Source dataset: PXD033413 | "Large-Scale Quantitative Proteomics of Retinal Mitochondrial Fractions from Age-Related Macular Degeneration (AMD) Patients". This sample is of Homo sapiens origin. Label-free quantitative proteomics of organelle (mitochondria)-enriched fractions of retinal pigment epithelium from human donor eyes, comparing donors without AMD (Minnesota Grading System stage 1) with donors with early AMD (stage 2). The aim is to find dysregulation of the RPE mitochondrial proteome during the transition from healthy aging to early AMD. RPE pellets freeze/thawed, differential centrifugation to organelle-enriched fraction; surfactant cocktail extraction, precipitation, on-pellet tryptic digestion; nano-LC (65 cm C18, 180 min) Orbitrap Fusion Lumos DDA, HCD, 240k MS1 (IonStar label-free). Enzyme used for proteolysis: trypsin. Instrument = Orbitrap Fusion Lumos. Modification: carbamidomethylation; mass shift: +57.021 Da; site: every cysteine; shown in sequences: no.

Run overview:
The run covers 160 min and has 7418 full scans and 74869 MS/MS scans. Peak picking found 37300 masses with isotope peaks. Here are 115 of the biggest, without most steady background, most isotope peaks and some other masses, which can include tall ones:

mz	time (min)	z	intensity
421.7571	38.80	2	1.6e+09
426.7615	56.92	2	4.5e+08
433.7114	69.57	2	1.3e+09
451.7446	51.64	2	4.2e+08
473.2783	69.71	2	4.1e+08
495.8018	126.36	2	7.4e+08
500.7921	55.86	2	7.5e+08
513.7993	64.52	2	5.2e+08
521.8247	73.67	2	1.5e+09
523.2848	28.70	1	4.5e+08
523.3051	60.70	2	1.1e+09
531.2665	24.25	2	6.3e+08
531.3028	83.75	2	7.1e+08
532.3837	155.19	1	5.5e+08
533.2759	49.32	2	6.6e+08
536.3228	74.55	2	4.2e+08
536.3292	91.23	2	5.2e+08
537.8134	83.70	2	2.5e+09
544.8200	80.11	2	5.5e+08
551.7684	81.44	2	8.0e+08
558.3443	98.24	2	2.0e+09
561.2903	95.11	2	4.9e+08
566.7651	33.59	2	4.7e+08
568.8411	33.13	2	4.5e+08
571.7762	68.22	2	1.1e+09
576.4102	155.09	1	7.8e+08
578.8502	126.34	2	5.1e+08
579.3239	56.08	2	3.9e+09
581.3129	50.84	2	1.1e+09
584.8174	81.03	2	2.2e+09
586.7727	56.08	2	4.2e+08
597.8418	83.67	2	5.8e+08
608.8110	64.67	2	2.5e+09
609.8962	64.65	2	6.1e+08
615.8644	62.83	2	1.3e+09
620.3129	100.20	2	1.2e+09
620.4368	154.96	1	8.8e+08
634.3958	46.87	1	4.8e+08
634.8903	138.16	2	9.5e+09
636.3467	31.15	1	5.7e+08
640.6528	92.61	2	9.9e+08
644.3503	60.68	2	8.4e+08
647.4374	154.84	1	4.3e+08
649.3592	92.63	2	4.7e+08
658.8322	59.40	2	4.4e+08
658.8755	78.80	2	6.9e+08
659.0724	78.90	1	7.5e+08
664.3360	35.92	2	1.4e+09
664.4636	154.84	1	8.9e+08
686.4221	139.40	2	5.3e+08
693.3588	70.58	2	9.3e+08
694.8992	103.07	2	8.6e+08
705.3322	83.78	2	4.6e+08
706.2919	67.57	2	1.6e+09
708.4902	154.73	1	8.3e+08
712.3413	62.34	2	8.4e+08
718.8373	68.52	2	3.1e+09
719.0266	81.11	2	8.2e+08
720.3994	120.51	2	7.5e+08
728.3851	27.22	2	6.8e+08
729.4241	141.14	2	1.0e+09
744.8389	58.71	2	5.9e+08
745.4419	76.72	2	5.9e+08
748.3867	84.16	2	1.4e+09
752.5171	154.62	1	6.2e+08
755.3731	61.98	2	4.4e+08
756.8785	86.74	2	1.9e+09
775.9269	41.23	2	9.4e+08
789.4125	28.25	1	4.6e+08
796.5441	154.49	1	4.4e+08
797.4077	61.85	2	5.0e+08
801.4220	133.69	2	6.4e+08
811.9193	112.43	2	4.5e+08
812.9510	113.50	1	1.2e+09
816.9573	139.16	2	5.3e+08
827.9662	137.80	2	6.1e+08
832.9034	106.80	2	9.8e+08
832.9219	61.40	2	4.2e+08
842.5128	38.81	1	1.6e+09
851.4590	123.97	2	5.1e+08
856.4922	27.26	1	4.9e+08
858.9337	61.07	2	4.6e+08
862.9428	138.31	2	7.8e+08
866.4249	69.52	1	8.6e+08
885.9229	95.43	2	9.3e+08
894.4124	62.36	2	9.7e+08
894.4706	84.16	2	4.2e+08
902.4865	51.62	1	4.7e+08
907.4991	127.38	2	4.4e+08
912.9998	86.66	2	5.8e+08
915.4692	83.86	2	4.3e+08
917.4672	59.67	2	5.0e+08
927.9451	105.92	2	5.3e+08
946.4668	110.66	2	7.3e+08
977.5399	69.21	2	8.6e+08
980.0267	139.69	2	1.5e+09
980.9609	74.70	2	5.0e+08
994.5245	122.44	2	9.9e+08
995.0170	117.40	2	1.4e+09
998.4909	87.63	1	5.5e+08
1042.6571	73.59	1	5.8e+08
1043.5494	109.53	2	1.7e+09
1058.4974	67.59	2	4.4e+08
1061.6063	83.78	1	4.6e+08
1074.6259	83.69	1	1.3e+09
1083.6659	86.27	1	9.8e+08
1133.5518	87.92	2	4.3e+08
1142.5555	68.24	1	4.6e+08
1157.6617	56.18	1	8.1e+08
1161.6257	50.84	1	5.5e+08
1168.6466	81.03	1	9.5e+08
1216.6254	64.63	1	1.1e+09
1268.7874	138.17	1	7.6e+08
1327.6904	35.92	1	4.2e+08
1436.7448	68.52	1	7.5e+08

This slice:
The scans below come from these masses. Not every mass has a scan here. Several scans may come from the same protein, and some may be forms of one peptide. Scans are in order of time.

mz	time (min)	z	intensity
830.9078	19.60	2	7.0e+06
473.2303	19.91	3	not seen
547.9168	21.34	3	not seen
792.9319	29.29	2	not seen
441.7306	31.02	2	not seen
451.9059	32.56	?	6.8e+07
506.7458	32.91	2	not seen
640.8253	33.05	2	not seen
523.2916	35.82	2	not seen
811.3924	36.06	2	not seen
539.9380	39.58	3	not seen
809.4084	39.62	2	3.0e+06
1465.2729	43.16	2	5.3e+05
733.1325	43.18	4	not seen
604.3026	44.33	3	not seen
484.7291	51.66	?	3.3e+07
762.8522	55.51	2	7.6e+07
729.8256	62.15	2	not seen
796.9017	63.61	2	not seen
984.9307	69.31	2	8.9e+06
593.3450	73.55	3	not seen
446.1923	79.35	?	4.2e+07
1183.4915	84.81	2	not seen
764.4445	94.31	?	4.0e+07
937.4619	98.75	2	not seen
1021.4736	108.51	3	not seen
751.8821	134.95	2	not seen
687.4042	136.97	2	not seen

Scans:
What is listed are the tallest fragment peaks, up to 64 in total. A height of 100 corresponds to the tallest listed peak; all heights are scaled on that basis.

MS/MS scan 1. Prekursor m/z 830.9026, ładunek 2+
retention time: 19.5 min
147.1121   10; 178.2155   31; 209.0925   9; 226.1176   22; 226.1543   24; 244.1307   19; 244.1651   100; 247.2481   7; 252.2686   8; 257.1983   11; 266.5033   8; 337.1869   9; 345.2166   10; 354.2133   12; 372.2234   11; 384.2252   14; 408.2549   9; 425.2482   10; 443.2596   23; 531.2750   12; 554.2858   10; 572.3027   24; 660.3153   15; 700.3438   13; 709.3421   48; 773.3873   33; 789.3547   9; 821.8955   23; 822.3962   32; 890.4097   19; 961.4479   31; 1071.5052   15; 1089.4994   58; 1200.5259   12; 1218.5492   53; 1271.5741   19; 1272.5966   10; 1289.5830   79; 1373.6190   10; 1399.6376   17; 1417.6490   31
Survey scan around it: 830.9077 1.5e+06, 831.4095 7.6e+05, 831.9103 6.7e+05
Ion assignments:
  147.1121 y1
  244.1651 y2
  345.2166 y3
  531.2750 y5
  660.3153 y6
  789.3547 y7
  890.4097 y8
  961.4479 y9
  1089.4994 y11
  1218.5492 y12
  1289.5830 y13
  709.3421 y14²⁺
  773.3873 y15²⁺
  244.1307 b2
  372.2234 b3
  443.2596 b4
  572.3027 b5
  1417.6490 b14
  226.1543 y2-H2O
  384.2252 y4-H2O
  1071.5052 y11-H2O
  1200.5259 y12-H2O
  1271.5741 y13-H2O
  700.3438 y14-H2O²⁺
  226.1176 b2-H2O
  354.2133 b3-H2O
  425.2482 b4-H2O
  554.2858 b5-H2O
  1399.6376 b14-H2O
  821.8955 prec-H2O²⁺
  822.3962 prec-NH3²⁺
  257.1983 internal-KK
Best candidate: DKKAEGAATEEEGTPK
Confidence: 99%
Other contenders: -

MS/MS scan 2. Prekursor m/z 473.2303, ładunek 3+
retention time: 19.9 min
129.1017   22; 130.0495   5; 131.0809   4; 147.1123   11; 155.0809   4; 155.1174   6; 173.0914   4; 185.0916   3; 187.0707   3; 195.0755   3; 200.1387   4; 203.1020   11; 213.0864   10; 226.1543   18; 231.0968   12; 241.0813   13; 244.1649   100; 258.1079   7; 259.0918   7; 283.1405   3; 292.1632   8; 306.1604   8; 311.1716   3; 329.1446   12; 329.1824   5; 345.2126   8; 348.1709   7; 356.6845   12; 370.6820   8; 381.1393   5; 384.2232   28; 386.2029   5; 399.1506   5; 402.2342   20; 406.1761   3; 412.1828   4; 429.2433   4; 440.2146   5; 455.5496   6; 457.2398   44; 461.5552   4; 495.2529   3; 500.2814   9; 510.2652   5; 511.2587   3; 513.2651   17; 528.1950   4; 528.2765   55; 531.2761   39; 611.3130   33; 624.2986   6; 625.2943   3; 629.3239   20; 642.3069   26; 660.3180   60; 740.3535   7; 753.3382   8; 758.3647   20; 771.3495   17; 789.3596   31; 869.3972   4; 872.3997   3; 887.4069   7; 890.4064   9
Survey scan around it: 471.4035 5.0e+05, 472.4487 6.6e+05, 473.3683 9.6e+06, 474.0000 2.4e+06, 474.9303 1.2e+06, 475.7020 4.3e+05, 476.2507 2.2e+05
Against scan 1, this peptide measures about 243.12 Da lighter. Recurring here: that scan's y1, y2, y3, y5, y6, y7 and y8. Shifted by that mass: scan 1's b4 to 200.1387 (b2 here), b5 to 329.1824 (b3 here).
Ion assignments:
  147.1123 y1
  244.1649 y2
  345.2126 y3
  402.2342 y4
  531.2761 y5
  660.3180 y6
  789.3596 y7
  890.4064 y8
  200.1387 b2
  329.1824 b3
  386.2029 b4
  457.2398 b5
  528.2765 b6
  629.3239 b7
  758.3647 b8
  887.4069 b9
  129.1017 y1-H2O
  226.1543 y2-H2O
  384.2232 y4-H2O
  513.2651 y5-H2O
  642.3069 y6-H2O
  771.3495 y7-H2O
  872.3997 y8-H2O
  311.1716 b3-H2O
  185.0916 b4-NH3²⁺
  440.2146 b5-NH3
  510.2652 b6-H2O
  611.3130 b7-H2O
  306.1604 b7-H2O²⁺
  740.3535 b8-H2O
  370.6820 b8-H2O²⁺
  869.3972 b9-H2O
  429.2433 a5
  500.2814 a6
  155.0809 internal-AT-H2O
  173.0914 internal-AT
  187.0707 internal-EG
  203.1020 internal-TE-CO
  213.0864 internal-TE-H2O
  231.0968 internal-TE
  241.0813 internal-EE-H2O
  258.1079 internal-AEG
  259.0918 internal-EE
  329.1446 internal-AEGA
Best candidate: KAEGAATEEEGTPK
Confidence: 99%
Other contenders: -

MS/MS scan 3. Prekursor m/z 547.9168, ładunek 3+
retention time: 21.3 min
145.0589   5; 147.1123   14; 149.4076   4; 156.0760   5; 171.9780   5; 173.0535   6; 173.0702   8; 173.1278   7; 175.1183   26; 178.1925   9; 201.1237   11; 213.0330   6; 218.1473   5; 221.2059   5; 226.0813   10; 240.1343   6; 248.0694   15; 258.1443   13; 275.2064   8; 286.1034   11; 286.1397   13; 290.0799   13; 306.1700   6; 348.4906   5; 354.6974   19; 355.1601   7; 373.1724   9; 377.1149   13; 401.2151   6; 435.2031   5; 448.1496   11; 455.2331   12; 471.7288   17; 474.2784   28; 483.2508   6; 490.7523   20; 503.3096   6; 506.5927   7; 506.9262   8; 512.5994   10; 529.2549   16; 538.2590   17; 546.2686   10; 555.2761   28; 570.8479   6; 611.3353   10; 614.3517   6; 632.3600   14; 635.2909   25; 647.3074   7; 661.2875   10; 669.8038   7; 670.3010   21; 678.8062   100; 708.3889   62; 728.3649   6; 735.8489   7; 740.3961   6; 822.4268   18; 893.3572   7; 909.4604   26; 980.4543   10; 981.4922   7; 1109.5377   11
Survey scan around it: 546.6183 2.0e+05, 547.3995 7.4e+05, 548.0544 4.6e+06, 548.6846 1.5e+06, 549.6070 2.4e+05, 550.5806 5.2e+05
Ion assignments:
  175.1183 y1
  474.2784 y4
  611.3353 y5
  306.1700 y5²⁺
  708.3889 y6
  354.6974 y6²⁺
  822.4268 y7
  909.4604 y8
  455.2331 y8²⁺
  490.7523 y9²⁺
  1109.5377 y10
  555.2761 y10²⁺
  635.2909 y11²⁺
  678.8062 y12²⁺
  173.0535 b2
  286.1397 b3
  373.1724 b4
  546.2686 y10-H2O²⁺
  669.8038 y12-H2O²⁺
  670.3010 y12-NH3²⁺
  355.1601 b4-H2O
  145.0589 a2
  258.1443 a3
  173.1278 internal-IS-CO
  201.1237 internal-IS
  248.0694 internal-SC
  290.0799 internal-CE
  448.1496 internal-SCEA
Best candidate: DGISCEASNPHGNKR
Confidence: 99%
Other contenders: -

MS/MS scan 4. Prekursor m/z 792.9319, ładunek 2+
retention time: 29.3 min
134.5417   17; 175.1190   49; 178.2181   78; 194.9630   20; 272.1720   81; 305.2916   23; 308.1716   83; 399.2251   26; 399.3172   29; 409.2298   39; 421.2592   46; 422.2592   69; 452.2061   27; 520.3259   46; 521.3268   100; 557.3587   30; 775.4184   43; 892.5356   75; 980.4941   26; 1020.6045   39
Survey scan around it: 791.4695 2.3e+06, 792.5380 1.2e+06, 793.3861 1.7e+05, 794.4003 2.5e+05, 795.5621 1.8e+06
Ion assignments:
  175.1190 y1
  272.1720 y2
  409.2298 y3
  892.5356 y8
  1020.6045 y9
Best candidate: LQGEHQGSLIIHPR
Confidence: 90%
Other contenders: -

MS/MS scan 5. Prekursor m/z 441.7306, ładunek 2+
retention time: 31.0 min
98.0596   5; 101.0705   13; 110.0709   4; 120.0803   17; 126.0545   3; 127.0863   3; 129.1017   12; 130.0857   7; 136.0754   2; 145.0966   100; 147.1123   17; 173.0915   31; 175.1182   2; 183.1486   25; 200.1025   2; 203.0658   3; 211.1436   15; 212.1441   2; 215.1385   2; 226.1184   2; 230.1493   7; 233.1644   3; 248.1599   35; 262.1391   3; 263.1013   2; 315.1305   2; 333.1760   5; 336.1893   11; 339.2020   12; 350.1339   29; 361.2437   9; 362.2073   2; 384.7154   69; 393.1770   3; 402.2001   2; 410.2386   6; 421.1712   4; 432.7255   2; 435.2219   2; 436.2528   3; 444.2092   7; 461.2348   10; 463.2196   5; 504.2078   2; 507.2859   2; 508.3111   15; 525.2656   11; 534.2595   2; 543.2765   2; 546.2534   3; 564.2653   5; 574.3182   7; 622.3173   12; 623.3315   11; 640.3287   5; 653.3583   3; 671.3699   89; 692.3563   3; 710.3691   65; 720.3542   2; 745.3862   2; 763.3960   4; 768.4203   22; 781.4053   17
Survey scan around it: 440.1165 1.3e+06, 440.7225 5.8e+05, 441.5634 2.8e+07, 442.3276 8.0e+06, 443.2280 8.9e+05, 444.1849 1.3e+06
Ion assignments:
  147.1123 y1
  248.1599 y2
  361.2437 y3
  508.3111 y4
  623.3315 y5
  710.3691 y6
  781.4053 y7
  173.0915 b2
  129.1017 y1-H2O
  130.0857 y1-NH3
  230.1493 y2-H2O
  692.3563 y6-H2O
  763.3960 y7-H2O
  504.2078 b5-H2O
  145.0966 a2
  432.7255 prec-H2O²⁺
  203.0658 internal-SD
  215.1385 internal-IT
  263.1013 internal-DF
  350.1339 internal-SDF
  362.2073 internal-FIT
  421.1712 internal-ASDF
  463.2196 internal-SDFI
  120.0803 F immonium
Best candidate: TASDFITK
Confidence: 99%
Other contenders: -
Likely also present: IPPLQADK (2+, m/z 441.26): b2 211.1436, y2 262.1391, y3 333.1760, y4 461.2348, y5 574.3182, y6 671.3699, y7 768.4203

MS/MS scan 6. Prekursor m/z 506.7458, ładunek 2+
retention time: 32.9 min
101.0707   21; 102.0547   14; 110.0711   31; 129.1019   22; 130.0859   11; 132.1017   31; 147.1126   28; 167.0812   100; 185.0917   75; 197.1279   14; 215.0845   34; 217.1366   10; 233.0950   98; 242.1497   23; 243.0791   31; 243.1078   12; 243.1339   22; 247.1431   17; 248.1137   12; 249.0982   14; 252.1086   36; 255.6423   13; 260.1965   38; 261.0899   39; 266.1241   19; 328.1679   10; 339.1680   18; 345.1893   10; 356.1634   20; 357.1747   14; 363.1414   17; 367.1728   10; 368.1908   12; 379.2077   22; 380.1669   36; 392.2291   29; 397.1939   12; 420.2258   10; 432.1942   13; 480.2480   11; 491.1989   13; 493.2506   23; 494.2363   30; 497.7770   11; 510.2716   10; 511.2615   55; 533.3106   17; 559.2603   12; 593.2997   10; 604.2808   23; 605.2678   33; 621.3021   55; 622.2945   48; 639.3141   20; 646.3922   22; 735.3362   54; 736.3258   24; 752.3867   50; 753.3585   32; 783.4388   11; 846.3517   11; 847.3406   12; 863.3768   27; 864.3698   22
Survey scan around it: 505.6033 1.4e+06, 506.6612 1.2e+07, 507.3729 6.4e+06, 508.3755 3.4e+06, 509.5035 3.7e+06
Ion assignments:
  132.1017 y1
  511.2615 y4
  639.3141 y5
  261.0899 b2
  242.1497 y2-H2O
  243.1339 y2-NH3
  357.1747 y3-NH3
  493.2506 y4-H2O
  494.2363 y4-NH3
  622.2945 y5-NH3
  368.1908 y6-NH3²⁺
  243.0791 b2-H2O
  356.1634 b3-H2O
  735.3362 b6-H2O
  863.3768 b7-H2O
  864.3698 b7-NH3
  432.1942 b7-H2O²⁺
  102.0547 a1
  233.0950 a2
  379.2077 internal-LQH
  380.1669 internal-QHN
  101.0707 Q immonium
  110.0711 H immonium
Best candidate: EMLQHNQL
Confidence: 98%
Other contenders: -

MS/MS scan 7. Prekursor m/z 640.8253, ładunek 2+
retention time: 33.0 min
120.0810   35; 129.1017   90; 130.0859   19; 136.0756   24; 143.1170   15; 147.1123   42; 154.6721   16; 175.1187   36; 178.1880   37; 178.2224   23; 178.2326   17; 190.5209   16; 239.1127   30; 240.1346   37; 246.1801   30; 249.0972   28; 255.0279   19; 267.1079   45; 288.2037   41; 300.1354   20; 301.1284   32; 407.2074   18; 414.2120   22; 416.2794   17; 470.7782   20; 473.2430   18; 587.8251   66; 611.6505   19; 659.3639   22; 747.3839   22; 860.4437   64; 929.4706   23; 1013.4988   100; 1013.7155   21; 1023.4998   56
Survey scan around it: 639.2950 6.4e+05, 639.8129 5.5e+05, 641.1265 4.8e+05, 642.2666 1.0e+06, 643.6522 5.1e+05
Ion assignments:
  147.1123 y1
  246.1801 y2
  416.2794 y4
  659.3639 y6
  860.4437 y8
  1023.4998 y9
  129.1017 y1-H2O
  130.0859 y1-NH3
  240.1346 b2-H2O
  136.0756 Y immonium
Best candidate: KEYSNENAVVK
Confidence: 99%
Other contenders: -

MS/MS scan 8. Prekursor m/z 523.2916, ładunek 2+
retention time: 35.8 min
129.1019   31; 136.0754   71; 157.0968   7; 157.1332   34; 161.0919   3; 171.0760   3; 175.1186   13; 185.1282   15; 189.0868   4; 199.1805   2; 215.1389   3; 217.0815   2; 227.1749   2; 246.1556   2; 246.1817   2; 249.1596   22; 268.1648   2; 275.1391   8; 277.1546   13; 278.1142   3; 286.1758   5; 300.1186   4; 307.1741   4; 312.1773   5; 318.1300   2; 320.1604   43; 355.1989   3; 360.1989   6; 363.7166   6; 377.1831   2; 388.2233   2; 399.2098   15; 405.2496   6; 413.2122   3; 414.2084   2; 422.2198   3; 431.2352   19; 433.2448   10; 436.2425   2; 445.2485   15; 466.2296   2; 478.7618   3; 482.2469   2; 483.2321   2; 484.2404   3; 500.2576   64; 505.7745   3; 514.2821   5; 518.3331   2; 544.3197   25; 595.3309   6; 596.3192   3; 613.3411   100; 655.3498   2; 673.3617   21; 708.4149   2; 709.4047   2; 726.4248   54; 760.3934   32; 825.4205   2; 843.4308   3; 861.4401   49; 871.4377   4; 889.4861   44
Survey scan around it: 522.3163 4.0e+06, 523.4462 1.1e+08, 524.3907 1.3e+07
Ion assignments:
  175.1186 y1
  312.1773 y2
  399.2098 y3
  500.2576 y4
  613.3411 y5
  307.1741 y5²⁺
  726.4248 y6
  363.7166 y6²⁺
  889.4861 y7
  445.2485 y7²⁺
  157.0968 b2
  320.1604 b3
  433.2448 b4
  482.2469 y4-H2O
  483.2321 y4-NH3
  595.3309 y5-H2O
  596.3192 y5-NH3
  708.4149 y6-H2O
  709.4047 y6-NH3
  355.1989 y6-NH3²⁺
  129.1019 a2
  405.2496 a4
  514.2821 prec-H2O²⁺
  161.0919 internal-TS-CO
  171.0760 internal-TS-H2O
  189.0868 internal-TS
  199.1805 internal-LL-CO
  215.1389 internal-LT
  227.1749 internal-LL
  249.1596 internal-YL-CO
  277.1546 internal-YL
  136.0754 Y immonium
Best candidate: GVYLLTSHR
Confidence: 99%
Other contenders: -
Likely also present: ALTSELANAR (2+, m/z 523.28): b2 185.1282, y2 246.1556, b3 286.1758, y3 360.1989, y4 431.2352, y5 544.3197, y6 673.3617, y7 760.3934, y8 861.4401

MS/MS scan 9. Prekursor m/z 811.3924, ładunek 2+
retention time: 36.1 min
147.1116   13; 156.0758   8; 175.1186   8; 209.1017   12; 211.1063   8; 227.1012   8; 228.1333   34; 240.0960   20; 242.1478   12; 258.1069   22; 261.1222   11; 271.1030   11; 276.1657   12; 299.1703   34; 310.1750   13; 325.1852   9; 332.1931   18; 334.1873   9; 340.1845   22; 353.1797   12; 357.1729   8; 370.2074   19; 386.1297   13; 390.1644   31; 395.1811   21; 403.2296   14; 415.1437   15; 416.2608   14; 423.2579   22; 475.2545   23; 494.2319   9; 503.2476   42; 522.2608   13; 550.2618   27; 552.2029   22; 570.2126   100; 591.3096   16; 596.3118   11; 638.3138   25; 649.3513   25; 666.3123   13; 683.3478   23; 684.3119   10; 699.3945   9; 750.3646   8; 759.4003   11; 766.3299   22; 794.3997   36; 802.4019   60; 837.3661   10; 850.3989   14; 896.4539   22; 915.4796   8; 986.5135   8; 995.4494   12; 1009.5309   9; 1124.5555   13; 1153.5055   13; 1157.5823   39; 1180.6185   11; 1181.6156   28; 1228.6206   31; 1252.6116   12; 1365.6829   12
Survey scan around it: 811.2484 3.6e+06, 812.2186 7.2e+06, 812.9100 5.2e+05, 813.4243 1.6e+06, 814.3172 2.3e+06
Ion assignments: none made
Best candidate: unidentified

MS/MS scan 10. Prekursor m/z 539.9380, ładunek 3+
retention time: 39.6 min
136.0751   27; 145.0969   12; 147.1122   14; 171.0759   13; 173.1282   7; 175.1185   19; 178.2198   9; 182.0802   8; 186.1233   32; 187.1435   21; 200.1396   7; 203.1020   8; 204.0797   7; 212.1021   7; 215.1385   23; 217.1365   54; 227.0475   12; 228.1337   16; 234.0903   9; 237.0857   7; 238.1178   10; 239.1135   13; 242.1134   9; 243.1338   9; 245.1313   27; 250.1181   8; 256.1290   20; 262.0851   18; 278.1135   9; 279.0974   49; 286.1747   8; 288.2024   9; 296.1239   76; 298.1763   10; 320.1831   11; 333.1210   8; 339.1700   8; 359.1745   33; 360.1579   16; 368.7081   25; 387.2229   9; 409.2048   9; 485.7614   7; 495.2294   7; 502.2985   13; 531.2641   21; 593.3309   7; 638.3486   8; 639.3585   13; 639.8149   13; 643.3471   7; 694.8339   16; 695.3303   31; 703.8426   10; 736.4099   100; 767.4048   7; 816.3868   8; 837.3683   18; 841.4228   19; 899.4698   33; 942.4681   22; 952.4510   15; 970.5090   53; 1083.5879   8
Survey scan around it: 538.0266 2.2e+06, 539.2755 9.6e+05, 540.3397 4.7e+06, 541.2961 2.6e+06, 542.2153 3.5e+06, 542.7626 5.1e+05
Ion assignments:
  175.1185 y1
  502.2985 y4
  639.3585 y5
  320.1831 y5²⁺
  736.4099 y6
  368.7081 y6²⁺
  899.4698 y7
  970.5090 y8
  485.7614 y8²⁺
  1083.5879 y9
  643.3471 y11²⁺
  262.0851 b2
  333.1210 b3
  234.0903 a2
  286.1747 internal-TIA
  387.2229 internal-ATTI
  136.0751 Y immonium
Best candidate: TCATTIAYPHEVVR
Confidence: 99%
Other contenders: -

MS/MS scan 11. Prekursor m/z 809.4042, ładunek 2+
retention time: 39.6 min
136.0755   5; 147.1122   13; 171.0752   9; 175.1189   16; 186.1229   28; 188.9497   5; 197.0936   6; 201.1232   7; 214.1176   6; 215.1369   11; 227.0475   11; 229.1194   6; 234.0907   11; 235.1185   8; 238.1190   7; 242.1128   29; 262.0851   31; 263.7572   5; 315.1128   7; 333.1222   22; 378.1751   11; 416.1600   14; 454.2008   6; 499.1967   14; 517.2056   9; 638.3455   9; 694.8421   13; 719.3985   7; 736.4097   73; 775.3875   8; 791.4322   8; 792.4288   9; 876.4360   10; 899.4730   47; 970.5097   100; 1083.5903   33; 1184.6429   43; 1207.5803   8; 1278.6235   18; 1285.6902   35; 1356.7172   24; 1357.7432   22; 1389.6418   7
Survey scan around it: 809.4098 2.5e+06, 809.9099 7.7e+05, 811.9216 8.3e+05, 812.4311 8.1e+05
The same neutral mass as scan 10, in a different charge state and at about the same time. Shared peaks include that scan's b2, b3, y1, y6, y7, y8 and y9.
Ion assignments:
  175.1189 y1
  736.4097 y6
  899.4730 y7
  970.5097 y8
  1083.5903 y9
  1184.6429 y10
  1285.6902 y11
  1356.7172 y12
  262.0851 b2
  333.1222 b3
  315.1128 b3-H2O
  416.1600 b4-H2O
  517.2056 b5-H2O
  234.0907 a2
  201.1232 internal-EV-CO
  215.1369 internal-TI
  229.1194 internal-EV
  235.1185 internal-PH
  136.0755 Y immonium
Best candidate: TCATTIAYPHEVVR
Confidence: 99%
Other contenders: -

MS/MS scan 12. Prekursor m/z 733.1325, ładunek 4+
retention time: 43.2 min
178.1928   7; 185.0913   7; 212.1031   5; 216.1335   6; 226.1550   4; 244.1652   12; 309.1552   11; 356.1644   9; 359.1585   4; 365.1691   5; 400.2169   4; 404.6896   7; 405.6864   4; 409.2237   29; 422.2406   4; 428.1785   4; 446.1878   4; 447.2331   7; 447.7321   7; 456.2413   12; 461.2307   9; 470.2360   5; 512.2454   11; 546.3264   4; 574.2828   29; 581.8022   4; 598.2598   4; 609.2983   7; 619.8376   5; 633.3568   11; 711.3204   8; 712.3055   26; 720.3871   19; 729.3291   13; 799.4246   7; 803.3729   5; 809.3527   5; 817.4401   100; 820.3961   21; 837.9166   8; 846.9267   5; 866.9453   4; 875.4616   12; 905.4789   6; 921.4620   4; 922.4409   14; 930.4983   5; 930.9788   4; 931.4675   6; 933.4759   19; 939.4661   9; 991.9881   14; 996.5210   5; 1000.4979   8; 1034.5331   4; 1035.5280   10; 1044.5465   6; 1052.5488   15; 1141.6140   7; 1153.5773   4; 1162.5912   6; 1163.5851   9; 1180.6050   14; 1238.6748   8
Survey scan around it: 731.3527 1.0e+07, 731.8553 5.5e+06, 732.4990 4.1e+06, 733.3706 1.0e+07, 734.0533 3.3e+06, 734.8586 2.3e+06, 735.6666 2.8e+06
Ion assignments:
  244.1652 y2
  546.3264 y5
  633.3568 y6
  720.3871 y7
  817.4401 y8
  409.2237 y8²⁺
  1141.6140 y11
  1238.6748 y12
  619.8376 y12²⁺
  875.4616 y17²⁺
  729.3291 b6
  365.1691 b6²⁺
  939.4661 b8
  470.2360 b8²⁺
  1052.5488 b9
  1180.6050 b10
  1000.4979 b18²⁺
  226.1550 y2-H2O
  799.4246 y8-H2O
  400.2169 y8-H2O²⁺
  866.9453 y17-NH3²⁺
  930.9788 y18-NH3²⁺
  212.1031 b2-H2O
  598.2598 b5-NH3
  711.3204 b6-H2O
  712.3055 b6-NH3
  356.1644 b6-H2O²⁺
  809.3527 b7-NH3
  404.6896 b7-H2O²⁺
  921.4620 b8-H2O
  922.4409 b8-NH3
  461.2307 b8-H2O²⁺
  1034.5331 b9-H2O
  1035.5280 b9-NH3
  1162.5912 b10-H2O
  1163.5851 b10-NH3
  581.8022 b10-H2O²⁺
  837.9166 b15-NH3²⁺
  991.9881 b18-NH3²⁺
  185.0913 internal-PS
  216.1335 internal-SK
  309.1552 internal-NPP
  422.2406 internal-PPNI
  446.1878 internal-PSSSS
  512.2454 internal-PGKDN
  574.2828 internal-PSSSSK
  609.2983 internal-PGKDNP
Best candidate: QTFTHNPLLQPGKDNPPNIPSSSSKPK
Confidence: 90%
Other contenders: -

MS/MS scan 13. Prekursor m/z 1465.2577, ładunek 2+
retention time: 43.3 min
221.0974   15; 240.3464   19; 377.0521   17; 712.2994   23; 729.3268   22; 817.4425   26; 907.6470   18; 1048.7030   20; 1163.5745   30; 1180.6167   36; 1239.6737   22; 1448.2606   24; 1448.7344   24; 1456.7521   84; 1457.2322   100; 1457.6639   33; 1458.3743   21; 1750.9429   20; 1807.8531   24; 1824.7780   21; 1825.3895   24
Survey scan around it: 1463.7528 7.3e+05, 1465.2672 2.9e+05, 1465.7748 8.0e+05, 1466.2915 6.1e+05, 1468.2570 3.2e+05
Same neutral mass as scan 12, in a different charge state and at about the same time. The peaks in common include scan 12's b6, b10 and y8.
Ion assignments:
  817.4425 y8
  729.3268 b6
  1180.6167 b10
  712.2994 b6-NH3
  1163.5745 b10-NH3
  1456.7521 prec-NH3²⁺
Best candidate: QTFTHNPLLQPGKDNPPNIPSSSSKPK
Confidence: 60%
Other contenders: something unlisted 40%

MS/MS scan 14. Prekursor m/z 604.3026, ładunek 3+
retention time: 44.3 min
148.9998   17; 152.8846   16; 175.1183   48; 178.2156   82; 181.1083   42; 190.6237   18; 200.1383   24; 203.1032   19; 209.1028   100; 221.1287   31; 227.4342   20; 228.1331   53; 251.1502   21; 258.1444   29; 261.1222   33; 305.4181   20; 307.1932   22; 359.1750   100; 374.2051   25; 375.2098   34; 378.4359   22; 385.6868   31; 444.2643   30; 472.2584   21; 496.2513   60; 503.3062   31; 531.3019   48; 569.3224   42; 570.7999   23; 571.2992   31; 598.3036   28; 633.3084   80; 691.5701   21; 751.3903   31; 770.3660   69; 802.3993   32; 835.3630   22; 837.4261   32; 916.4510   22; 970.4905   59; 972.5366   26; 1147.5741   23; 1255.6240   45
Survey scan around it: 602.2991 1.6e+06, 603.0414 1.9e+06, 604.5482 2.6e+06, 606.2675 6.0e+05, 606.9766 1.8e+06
Ion assignments:
  175.1183 y1
  496.2513 y4
  633.3084 y5
  770.3660 y6
  385.6868 y6²⁺
  970.4905 y8
  570.7999 y10²⁺
  1255.6240 y11
  751.3903 y13²⁺
  837.4261 y15²⁺
  209.1028 b2
  181.1083 a2
  598.3036 prec-H2O³⁺
  251.1502 internal-IH
  258.1444 internal-GLS
  571.2992 y10²⁺+i
Best candidate: HATFVDGLSIHHSFSR
Confidence: 99%
Other contenders: -

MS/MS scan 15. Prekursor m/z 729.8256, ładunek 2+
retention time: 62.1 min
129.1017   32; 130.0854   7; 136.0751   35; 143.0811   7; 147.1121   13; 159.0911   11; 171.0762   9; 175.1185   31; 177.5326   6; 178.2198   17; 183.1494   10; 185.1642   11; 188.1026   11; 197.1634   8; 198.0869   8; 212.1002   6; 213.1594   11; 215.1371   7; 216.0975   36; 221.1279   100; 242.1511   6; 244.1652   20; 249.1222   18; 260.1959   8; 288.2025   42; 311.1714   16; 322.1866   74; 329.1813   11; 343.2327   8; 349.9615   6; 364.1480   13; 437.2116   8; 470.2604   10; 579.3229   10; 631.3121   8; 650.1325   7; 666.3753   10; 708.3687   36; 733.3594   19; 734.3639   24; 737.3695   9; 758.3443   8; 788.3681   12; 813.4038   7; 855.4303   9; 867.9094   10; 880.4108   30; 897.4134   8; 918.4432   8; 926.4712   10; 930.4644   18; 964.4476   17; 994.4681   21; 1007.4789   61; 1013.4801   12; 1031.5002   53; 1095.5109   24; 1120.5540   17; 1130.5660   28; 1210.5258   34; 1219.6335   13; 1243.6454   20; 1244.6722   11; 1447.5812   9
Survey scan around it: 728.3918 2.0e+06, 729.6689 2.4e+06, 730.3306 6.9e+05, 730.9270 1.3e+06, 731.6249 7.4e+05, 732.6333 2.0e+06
Ion assignments:
  175.1185 y1
  322.1866 y2
  437.2116 y3
  708.3687 y6
  880.4108 y8
  994.4681 y9
  1095.5109 y10
  1210.5258 y11
  249.1222 b2
  364.1480 b3
  221.1279 a2
Best candidate: TFDTNGDGTIDFR
Confidence: 99%
Other contenders: -

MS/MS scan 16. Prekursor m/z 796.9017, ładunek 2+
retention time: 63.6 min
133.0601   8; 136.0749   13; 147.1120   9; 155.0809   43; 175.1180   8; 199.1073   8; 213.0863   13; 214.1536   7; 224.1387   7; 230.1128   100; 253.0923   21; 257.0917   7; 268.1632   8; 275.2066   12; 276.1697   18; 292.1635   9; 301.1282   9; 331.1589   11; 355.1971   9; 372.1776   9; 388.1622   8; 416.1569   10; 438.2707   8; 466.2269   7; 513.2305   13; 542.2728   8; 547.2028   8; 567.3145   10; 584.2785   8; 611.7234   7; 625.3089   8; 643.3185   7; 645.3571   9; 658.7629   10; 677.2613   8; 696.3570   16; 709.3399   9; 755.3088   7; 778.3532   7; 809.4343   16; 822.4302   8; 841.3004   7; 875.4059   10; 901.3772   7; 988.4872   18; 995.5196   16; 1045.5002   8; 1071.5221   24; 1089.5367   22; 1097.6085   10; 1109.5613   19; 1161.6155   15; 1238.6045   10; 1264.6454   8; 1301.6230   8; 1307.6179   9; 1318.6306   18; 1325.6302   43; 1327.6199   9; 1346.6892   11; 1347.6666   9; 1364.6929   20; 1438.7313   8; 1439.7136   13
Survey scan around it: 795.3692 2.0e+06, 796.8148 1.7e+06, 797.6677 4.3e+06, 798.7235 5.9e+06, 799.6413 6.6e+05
Ion assignments:
  147.1120 y1
  275.2066 y2
  438.2707 y3
  567.3145 y4
  696.3570 y5
  809.4343 y6
  995.5196 y7
  1109.5613 y8
  1238.6045 y9
  1325.6302 y10
  1438.7313 y11
  155.0809 b2
  268.1632 b3
  355.1971 b4
  1307.6179 y10-H2O
  466.2269 b5-H2O
  372.1776 internal-IEE
  136.0749 Y immonium
Best candidate: GPLSENWIEEYKK
Confidence: 99%
Other contenders: -

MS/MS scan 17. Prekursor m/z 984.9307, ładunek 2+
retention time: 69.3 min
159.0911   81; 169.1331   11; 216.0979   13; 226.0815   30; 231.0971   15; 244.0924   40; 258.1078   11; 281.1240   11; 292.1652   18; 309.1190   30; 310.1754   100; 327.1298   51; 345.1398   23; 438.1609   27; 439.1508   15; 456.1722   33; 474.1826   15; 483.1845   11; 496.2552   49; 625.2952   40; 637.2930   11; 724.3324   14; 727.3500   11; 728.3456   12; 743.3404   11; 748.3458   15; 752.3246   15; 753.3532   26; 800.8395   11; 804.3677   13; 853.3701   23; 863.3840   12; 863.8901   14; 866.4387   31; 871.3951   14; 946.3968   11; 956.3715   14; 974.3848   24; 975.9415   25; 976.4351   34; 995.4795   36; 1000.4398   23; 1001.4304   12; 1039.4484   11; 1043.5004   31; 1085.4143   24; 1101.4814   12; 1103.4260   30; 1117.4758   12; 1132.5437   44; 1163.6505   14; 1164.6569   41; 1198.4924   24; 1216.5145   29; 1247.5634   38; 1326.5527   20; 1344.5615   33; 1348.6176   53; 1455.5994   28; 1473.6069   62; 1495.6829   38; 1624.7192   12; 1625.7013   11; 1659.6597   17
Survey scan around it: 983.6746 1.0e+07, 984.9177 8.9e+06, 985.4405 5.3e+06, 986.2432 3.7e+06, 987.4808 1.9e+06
Ion assignments:
  310.1754 y2
  496.2552 y3
  625.2952 y4
  753.3532 y5
  866.4387 y6
  995.4795 y7
  1132.5437 y8
  1247.5634 y9
  1348.6176 y10
  1495.6829 y11
  748.3458 y11²⁺
  1624.7192 y12
  863.3840 y13²⁺
  244.0924 b2
  345.1398 b3
  474.1826 b4
  974.3848 b8
  1103.4260 b9
  1216.5145 b10
  1344.5615 b11
  1473.6069 b12
  292.1652 y2-H2O
  226.0815 b2-H2O
  327.1298 b3-H2O
  456.1722 b4-H2O
  956.3715 b8-H2O
  1085.4143 b9-H2O
  1198.4924 b10-H2O
  1326.5527 b11-H2O
  1455.5994 b12-H2O
  216.0979 a2
  231.0971 internal-TE
  258.1078 internal-QE
  483.1845 internal-TDHE
  159.0911 W immonium
  863.8901 y13²⁺+i
Best candidate: ENTEFTDHELQEWYK
Confidence: 99%
Other contenders: -

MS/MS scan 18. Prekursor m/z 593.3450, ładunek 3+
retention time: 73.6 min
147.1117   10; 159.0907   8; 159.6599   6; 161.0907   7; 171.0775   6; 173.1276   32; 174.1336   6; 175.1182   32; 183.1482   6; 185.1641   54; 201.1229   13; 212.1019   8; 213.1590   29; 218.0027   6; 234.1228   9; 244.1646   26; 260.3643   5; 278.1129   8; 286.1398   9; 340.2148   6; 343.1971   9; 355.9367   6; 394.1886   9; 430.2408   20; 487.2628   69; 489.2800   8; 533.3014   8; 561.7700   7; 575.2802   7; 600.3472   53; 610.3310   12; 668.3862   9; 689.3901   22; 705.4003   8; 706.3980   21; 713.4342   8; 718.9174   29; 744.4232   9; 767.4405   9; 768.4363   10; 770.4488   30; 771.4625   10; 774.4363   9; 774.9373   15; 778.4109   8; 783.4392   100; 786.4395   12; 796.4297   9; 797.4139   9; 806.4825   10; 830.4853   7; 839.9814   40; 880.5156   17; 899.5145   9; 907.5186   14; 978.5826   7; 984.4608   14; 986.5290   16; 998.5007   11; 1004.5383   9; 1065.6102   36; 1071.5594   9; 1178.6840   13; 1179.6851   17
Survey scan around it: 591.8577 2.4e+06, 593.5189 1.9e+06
Ion assignments:
  175.1182 y1
  430.2408 y4
  487.2628 y5
  600.3472 y6
  713.4342 y7
  770.4488 y8
  1179.6851 y12
  668.3862 y13²⁺
  718.9174 y14²⁺
  783.4392 y15²⁺
  839.9814 y16²⁺
  213.1590 b2
  767.4405 b7
  880.5156 b8
  1065.6102 b10
  533.3014 b10²⁺
  1178.6840 b11
  774.4363 y15-H2O²⁺
  774.9373 y15-NH3²⁺
  185.1641 a2
  212.1019 internal-GPG
Best candidate: VLETRPALQGLLGPGTR
Confidence: 99%
Other contenders: -

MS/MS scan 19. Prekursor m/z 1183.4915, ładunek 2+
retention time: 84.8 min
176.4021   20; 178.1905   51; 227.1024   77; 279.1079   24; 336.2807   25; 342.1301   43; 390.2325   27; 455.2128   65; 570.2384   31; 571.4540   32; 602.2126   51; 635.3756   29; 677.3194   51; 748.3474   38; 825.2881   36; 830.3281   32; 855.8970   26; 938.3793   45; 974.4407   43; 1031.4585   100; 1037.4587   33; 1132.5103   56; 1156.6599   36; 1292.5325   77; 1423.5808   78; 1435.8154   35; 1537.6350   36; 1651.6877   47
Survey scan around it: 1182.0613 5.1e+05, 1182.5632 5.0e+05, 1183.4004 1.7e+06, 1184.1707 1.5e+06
Ion assignments:
  748.3474 y7
  974.4407 y9
  1031.4585 y10
  1132.5103 y11
  1292.5325 y12
  1423.5808 y13
  1651.6877 y15
  602.2126 b5
  830.3281 b7
  227.1024 internal-PE
  342.1301 internal-DPE
  455.2128 internal-DPEI
Best candidate: EMDPEIDIMCTGPEAGNTEEK
Confidence: 99%
Other contenders: -

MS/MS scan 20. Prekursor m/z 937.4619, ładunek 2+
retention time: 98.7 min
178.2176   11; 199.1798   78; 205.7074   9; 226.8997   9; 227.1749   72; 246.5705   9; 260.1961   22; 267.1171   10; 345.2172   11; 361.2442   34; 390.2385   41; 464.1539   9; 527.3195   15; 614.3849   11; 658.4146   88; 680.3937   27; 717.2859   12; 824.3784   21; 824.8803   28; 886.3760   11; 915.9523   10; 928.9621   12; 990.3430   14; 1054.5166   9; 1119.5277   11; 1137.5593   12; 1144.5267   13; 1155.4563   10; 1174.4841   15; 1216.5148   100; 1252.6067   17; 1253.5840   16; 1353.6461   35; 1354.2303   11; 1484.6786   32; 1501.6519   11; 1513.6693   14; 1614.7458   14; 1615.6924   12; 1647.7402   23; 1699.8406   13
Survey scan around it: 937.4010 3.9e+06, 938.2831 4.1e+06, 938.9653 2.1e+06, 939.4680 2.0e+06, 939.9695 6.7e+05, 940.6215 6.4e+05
Ion assignments:
  260.1961 y2
  361.2442 y3
  658.4146 y6
  1137.5593 y10
  1252.6067 y11
  1353.6461 y12
  1484.6786 y13
  1647.7402 y14
  824.3784 y14²⁺
  227.1749 b2
  390.2385 b3
  1216.5148 b10
  1513.6693 b13
  1614.7458 b14
  199.1798 a2
  928.9621 prec-NH3²⁺
  824.8803 y14²⁺+i
Best candidate: ILYMTDEVNDPSLTIK with a sodium ion in place of a proton (+21.982 Da); the site is not settled
Confidence: 90%
Other contenders: -

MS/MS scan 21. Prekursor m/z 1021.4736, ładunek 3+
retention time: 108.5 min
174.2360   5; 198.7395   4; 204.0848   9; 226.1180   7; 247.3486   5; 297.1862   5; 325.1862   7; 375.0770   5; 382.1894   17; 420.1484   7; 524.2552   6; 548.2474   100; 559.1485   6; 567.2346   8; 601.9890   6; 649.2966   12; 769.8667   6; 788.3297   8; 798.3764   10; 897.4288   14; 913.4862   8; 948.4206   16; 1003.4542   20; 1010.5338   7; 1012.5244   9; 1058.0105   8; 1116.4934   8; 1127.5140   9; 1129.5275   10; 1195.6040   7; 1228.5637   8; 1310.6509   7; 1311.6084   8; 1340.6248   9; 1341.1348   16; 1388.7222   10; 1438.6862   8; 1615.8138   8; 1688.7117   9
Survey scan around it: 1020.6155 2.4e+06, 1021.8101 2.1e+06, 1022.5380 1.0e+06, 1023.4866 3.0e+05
Ion assignments:
  798.3764 y6
  897.4288 y7
  1010.5338 y8
  1195.6040 y10
  1310.6509 y11
  1058.0105 y18²⁺
  1228.5637 y21²⁺
  1341.1348 y23²⁺
  382.1894 b3
  948.4206 b8
  1116.4934 b10
Best candidate: LMHPQPEDPAKESYQ[Deamidated]DANLVFEEFAR
Confidence: 50%
Other contenders: LMHPQPEDPAKESYQDAN[Deamidated]LVFEEFAR 20%; something unlisted 30%
Same sequence; the site is what is uncertain.

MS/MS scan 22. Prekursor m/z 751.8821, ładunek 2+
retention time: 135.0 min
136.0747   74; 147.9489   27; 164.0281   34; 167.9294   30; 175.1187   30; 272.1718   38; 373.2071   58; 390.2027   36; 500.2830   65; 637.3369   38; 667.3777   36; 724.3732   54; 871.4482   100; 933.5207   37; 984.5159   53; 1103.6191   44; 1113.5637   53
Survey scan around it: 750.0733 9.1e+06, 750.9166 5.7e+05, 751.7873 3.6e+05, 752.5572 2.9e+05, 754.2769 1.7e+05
Ion assignments:
  175.1187 y1
  500.2830 y4
  637.3369 y5
  724.3732 y6
  871.4482 y7
  984.5159 y8
  1113.5637 y9
  390.2027 b3
  136.0747 Y immonium
Best candidate: [Acetyl]-ALYELFSHPVER
Confidence: 99%
Other contenders: -

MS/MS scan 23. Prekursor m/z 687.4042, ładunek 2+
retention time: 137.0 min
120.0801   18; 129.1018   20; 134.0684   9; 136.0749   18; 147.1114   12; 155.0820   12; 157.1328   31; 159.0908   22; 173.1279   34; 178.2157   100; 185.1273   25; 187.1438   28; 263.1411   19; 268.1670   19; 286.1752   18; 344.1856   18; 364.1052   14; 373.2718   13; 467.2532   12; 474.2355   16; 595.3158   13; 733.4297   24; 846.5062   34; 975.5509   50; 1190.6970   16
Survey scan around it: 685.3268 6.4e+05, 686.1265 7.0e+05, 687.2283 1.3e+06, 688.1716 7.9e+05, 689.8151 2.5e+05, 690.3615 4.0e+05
Ion assignments:
  147.1114 y1
  733.4297 y6
  846.5062 y7
  975.5509 y8
  185.1273 b2
  286.1752 b3
  129.1018 y1-H2O
  268.1670 b3-H2O
  157.1328 a2
  474.2355 internal-LSCL
Best candidate: LATLELSCLLLK
Confidence: 99%
Other contenders: -

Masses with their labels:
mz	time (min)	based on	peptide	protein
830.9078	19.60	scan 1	DKKAEGAATEEEGTPK	BASP1
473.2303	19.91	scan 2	KAEGAATEEEGTPK	BASP1
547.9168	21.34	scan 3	DGISCEASNPHGNKR	BCAM
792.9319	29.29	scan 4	LQGEHQGSLIIHPR	PTK2B
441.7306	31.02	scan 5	TASDFITK	GSN
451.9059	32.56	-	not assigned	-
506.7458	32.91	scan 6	EMLQHNQL	RBP3
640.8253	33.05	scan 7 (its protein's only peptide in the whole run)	KEYSNENAVVK	RIPK1 (rests on one peptide)
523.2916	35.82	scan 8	GVYLLTSHR	RBP3
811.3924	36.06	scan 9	not assigned	-
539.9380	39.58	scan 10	TCATTIAYPHEVVR	SLC25A36
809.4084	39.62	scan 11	TCATTIAYPHEVVR	SLC25A36
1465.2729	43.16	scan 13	QTFTHNPLLQPGKDNPPNIPSSSSKPK (uncertain)	OXA1L, if the peptide is right
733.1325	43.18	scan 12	QTFTHNPLLQPGKDNPPNIPSSSSKPK	OXA1L
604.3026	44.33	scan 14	HATFVDGLSIHHSFSR	CEMIP2
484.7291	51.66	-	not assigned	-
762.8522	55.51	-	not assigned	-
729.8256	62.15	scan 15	TFDTNGDGTIDFR	HPCAL1
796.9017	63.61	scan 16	GPLSENWIEEYKK	PITPNM2
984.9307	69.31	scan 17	ENTEFTDHELQEWYK	HPCAL1
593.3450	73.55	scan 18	VLETRPALQGLLGPGTR	PEX6
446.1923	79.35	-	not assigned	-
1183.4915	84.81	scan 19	EMDPEIDIMCTGPEAGNTEEK	ITPR2
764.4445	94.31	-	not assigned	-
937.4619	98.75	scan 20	ILYMTDEVNDPSLTIK with a sodium ion in place of a proton (+21.982 Da) (unlocalised)	MT-CO2
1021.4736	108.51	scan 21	LMHPQPEDPAKESYQ[Deamidated]DANLVFEEFAR (uncertain)	SAG, if the peptide is right
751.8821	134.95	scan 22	[Acetyl]-ALYELFSHPVER	TMEM231
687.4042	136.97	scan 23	LATLELSCLLLK	CLEC16A

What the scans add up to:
- Scans 1 and 2: 2 peptides of Brain acid soluble protein 1 (BASP1, P80723). These scans cover residues 23-38 of its 227 residues.
- Scans 6 and 8: 2 peptides of Retinol-binding protein 3 (RBP3, P10745). These scans cover residues 536-544 and 1228-1235 of its 1247 residues.
- Scans 15 and 17: 2 peptides of Hippocalcin-like protein 1 (HPCAL1, P37235). These scans cover residues 18-32 and 71-83 of its 193 residues.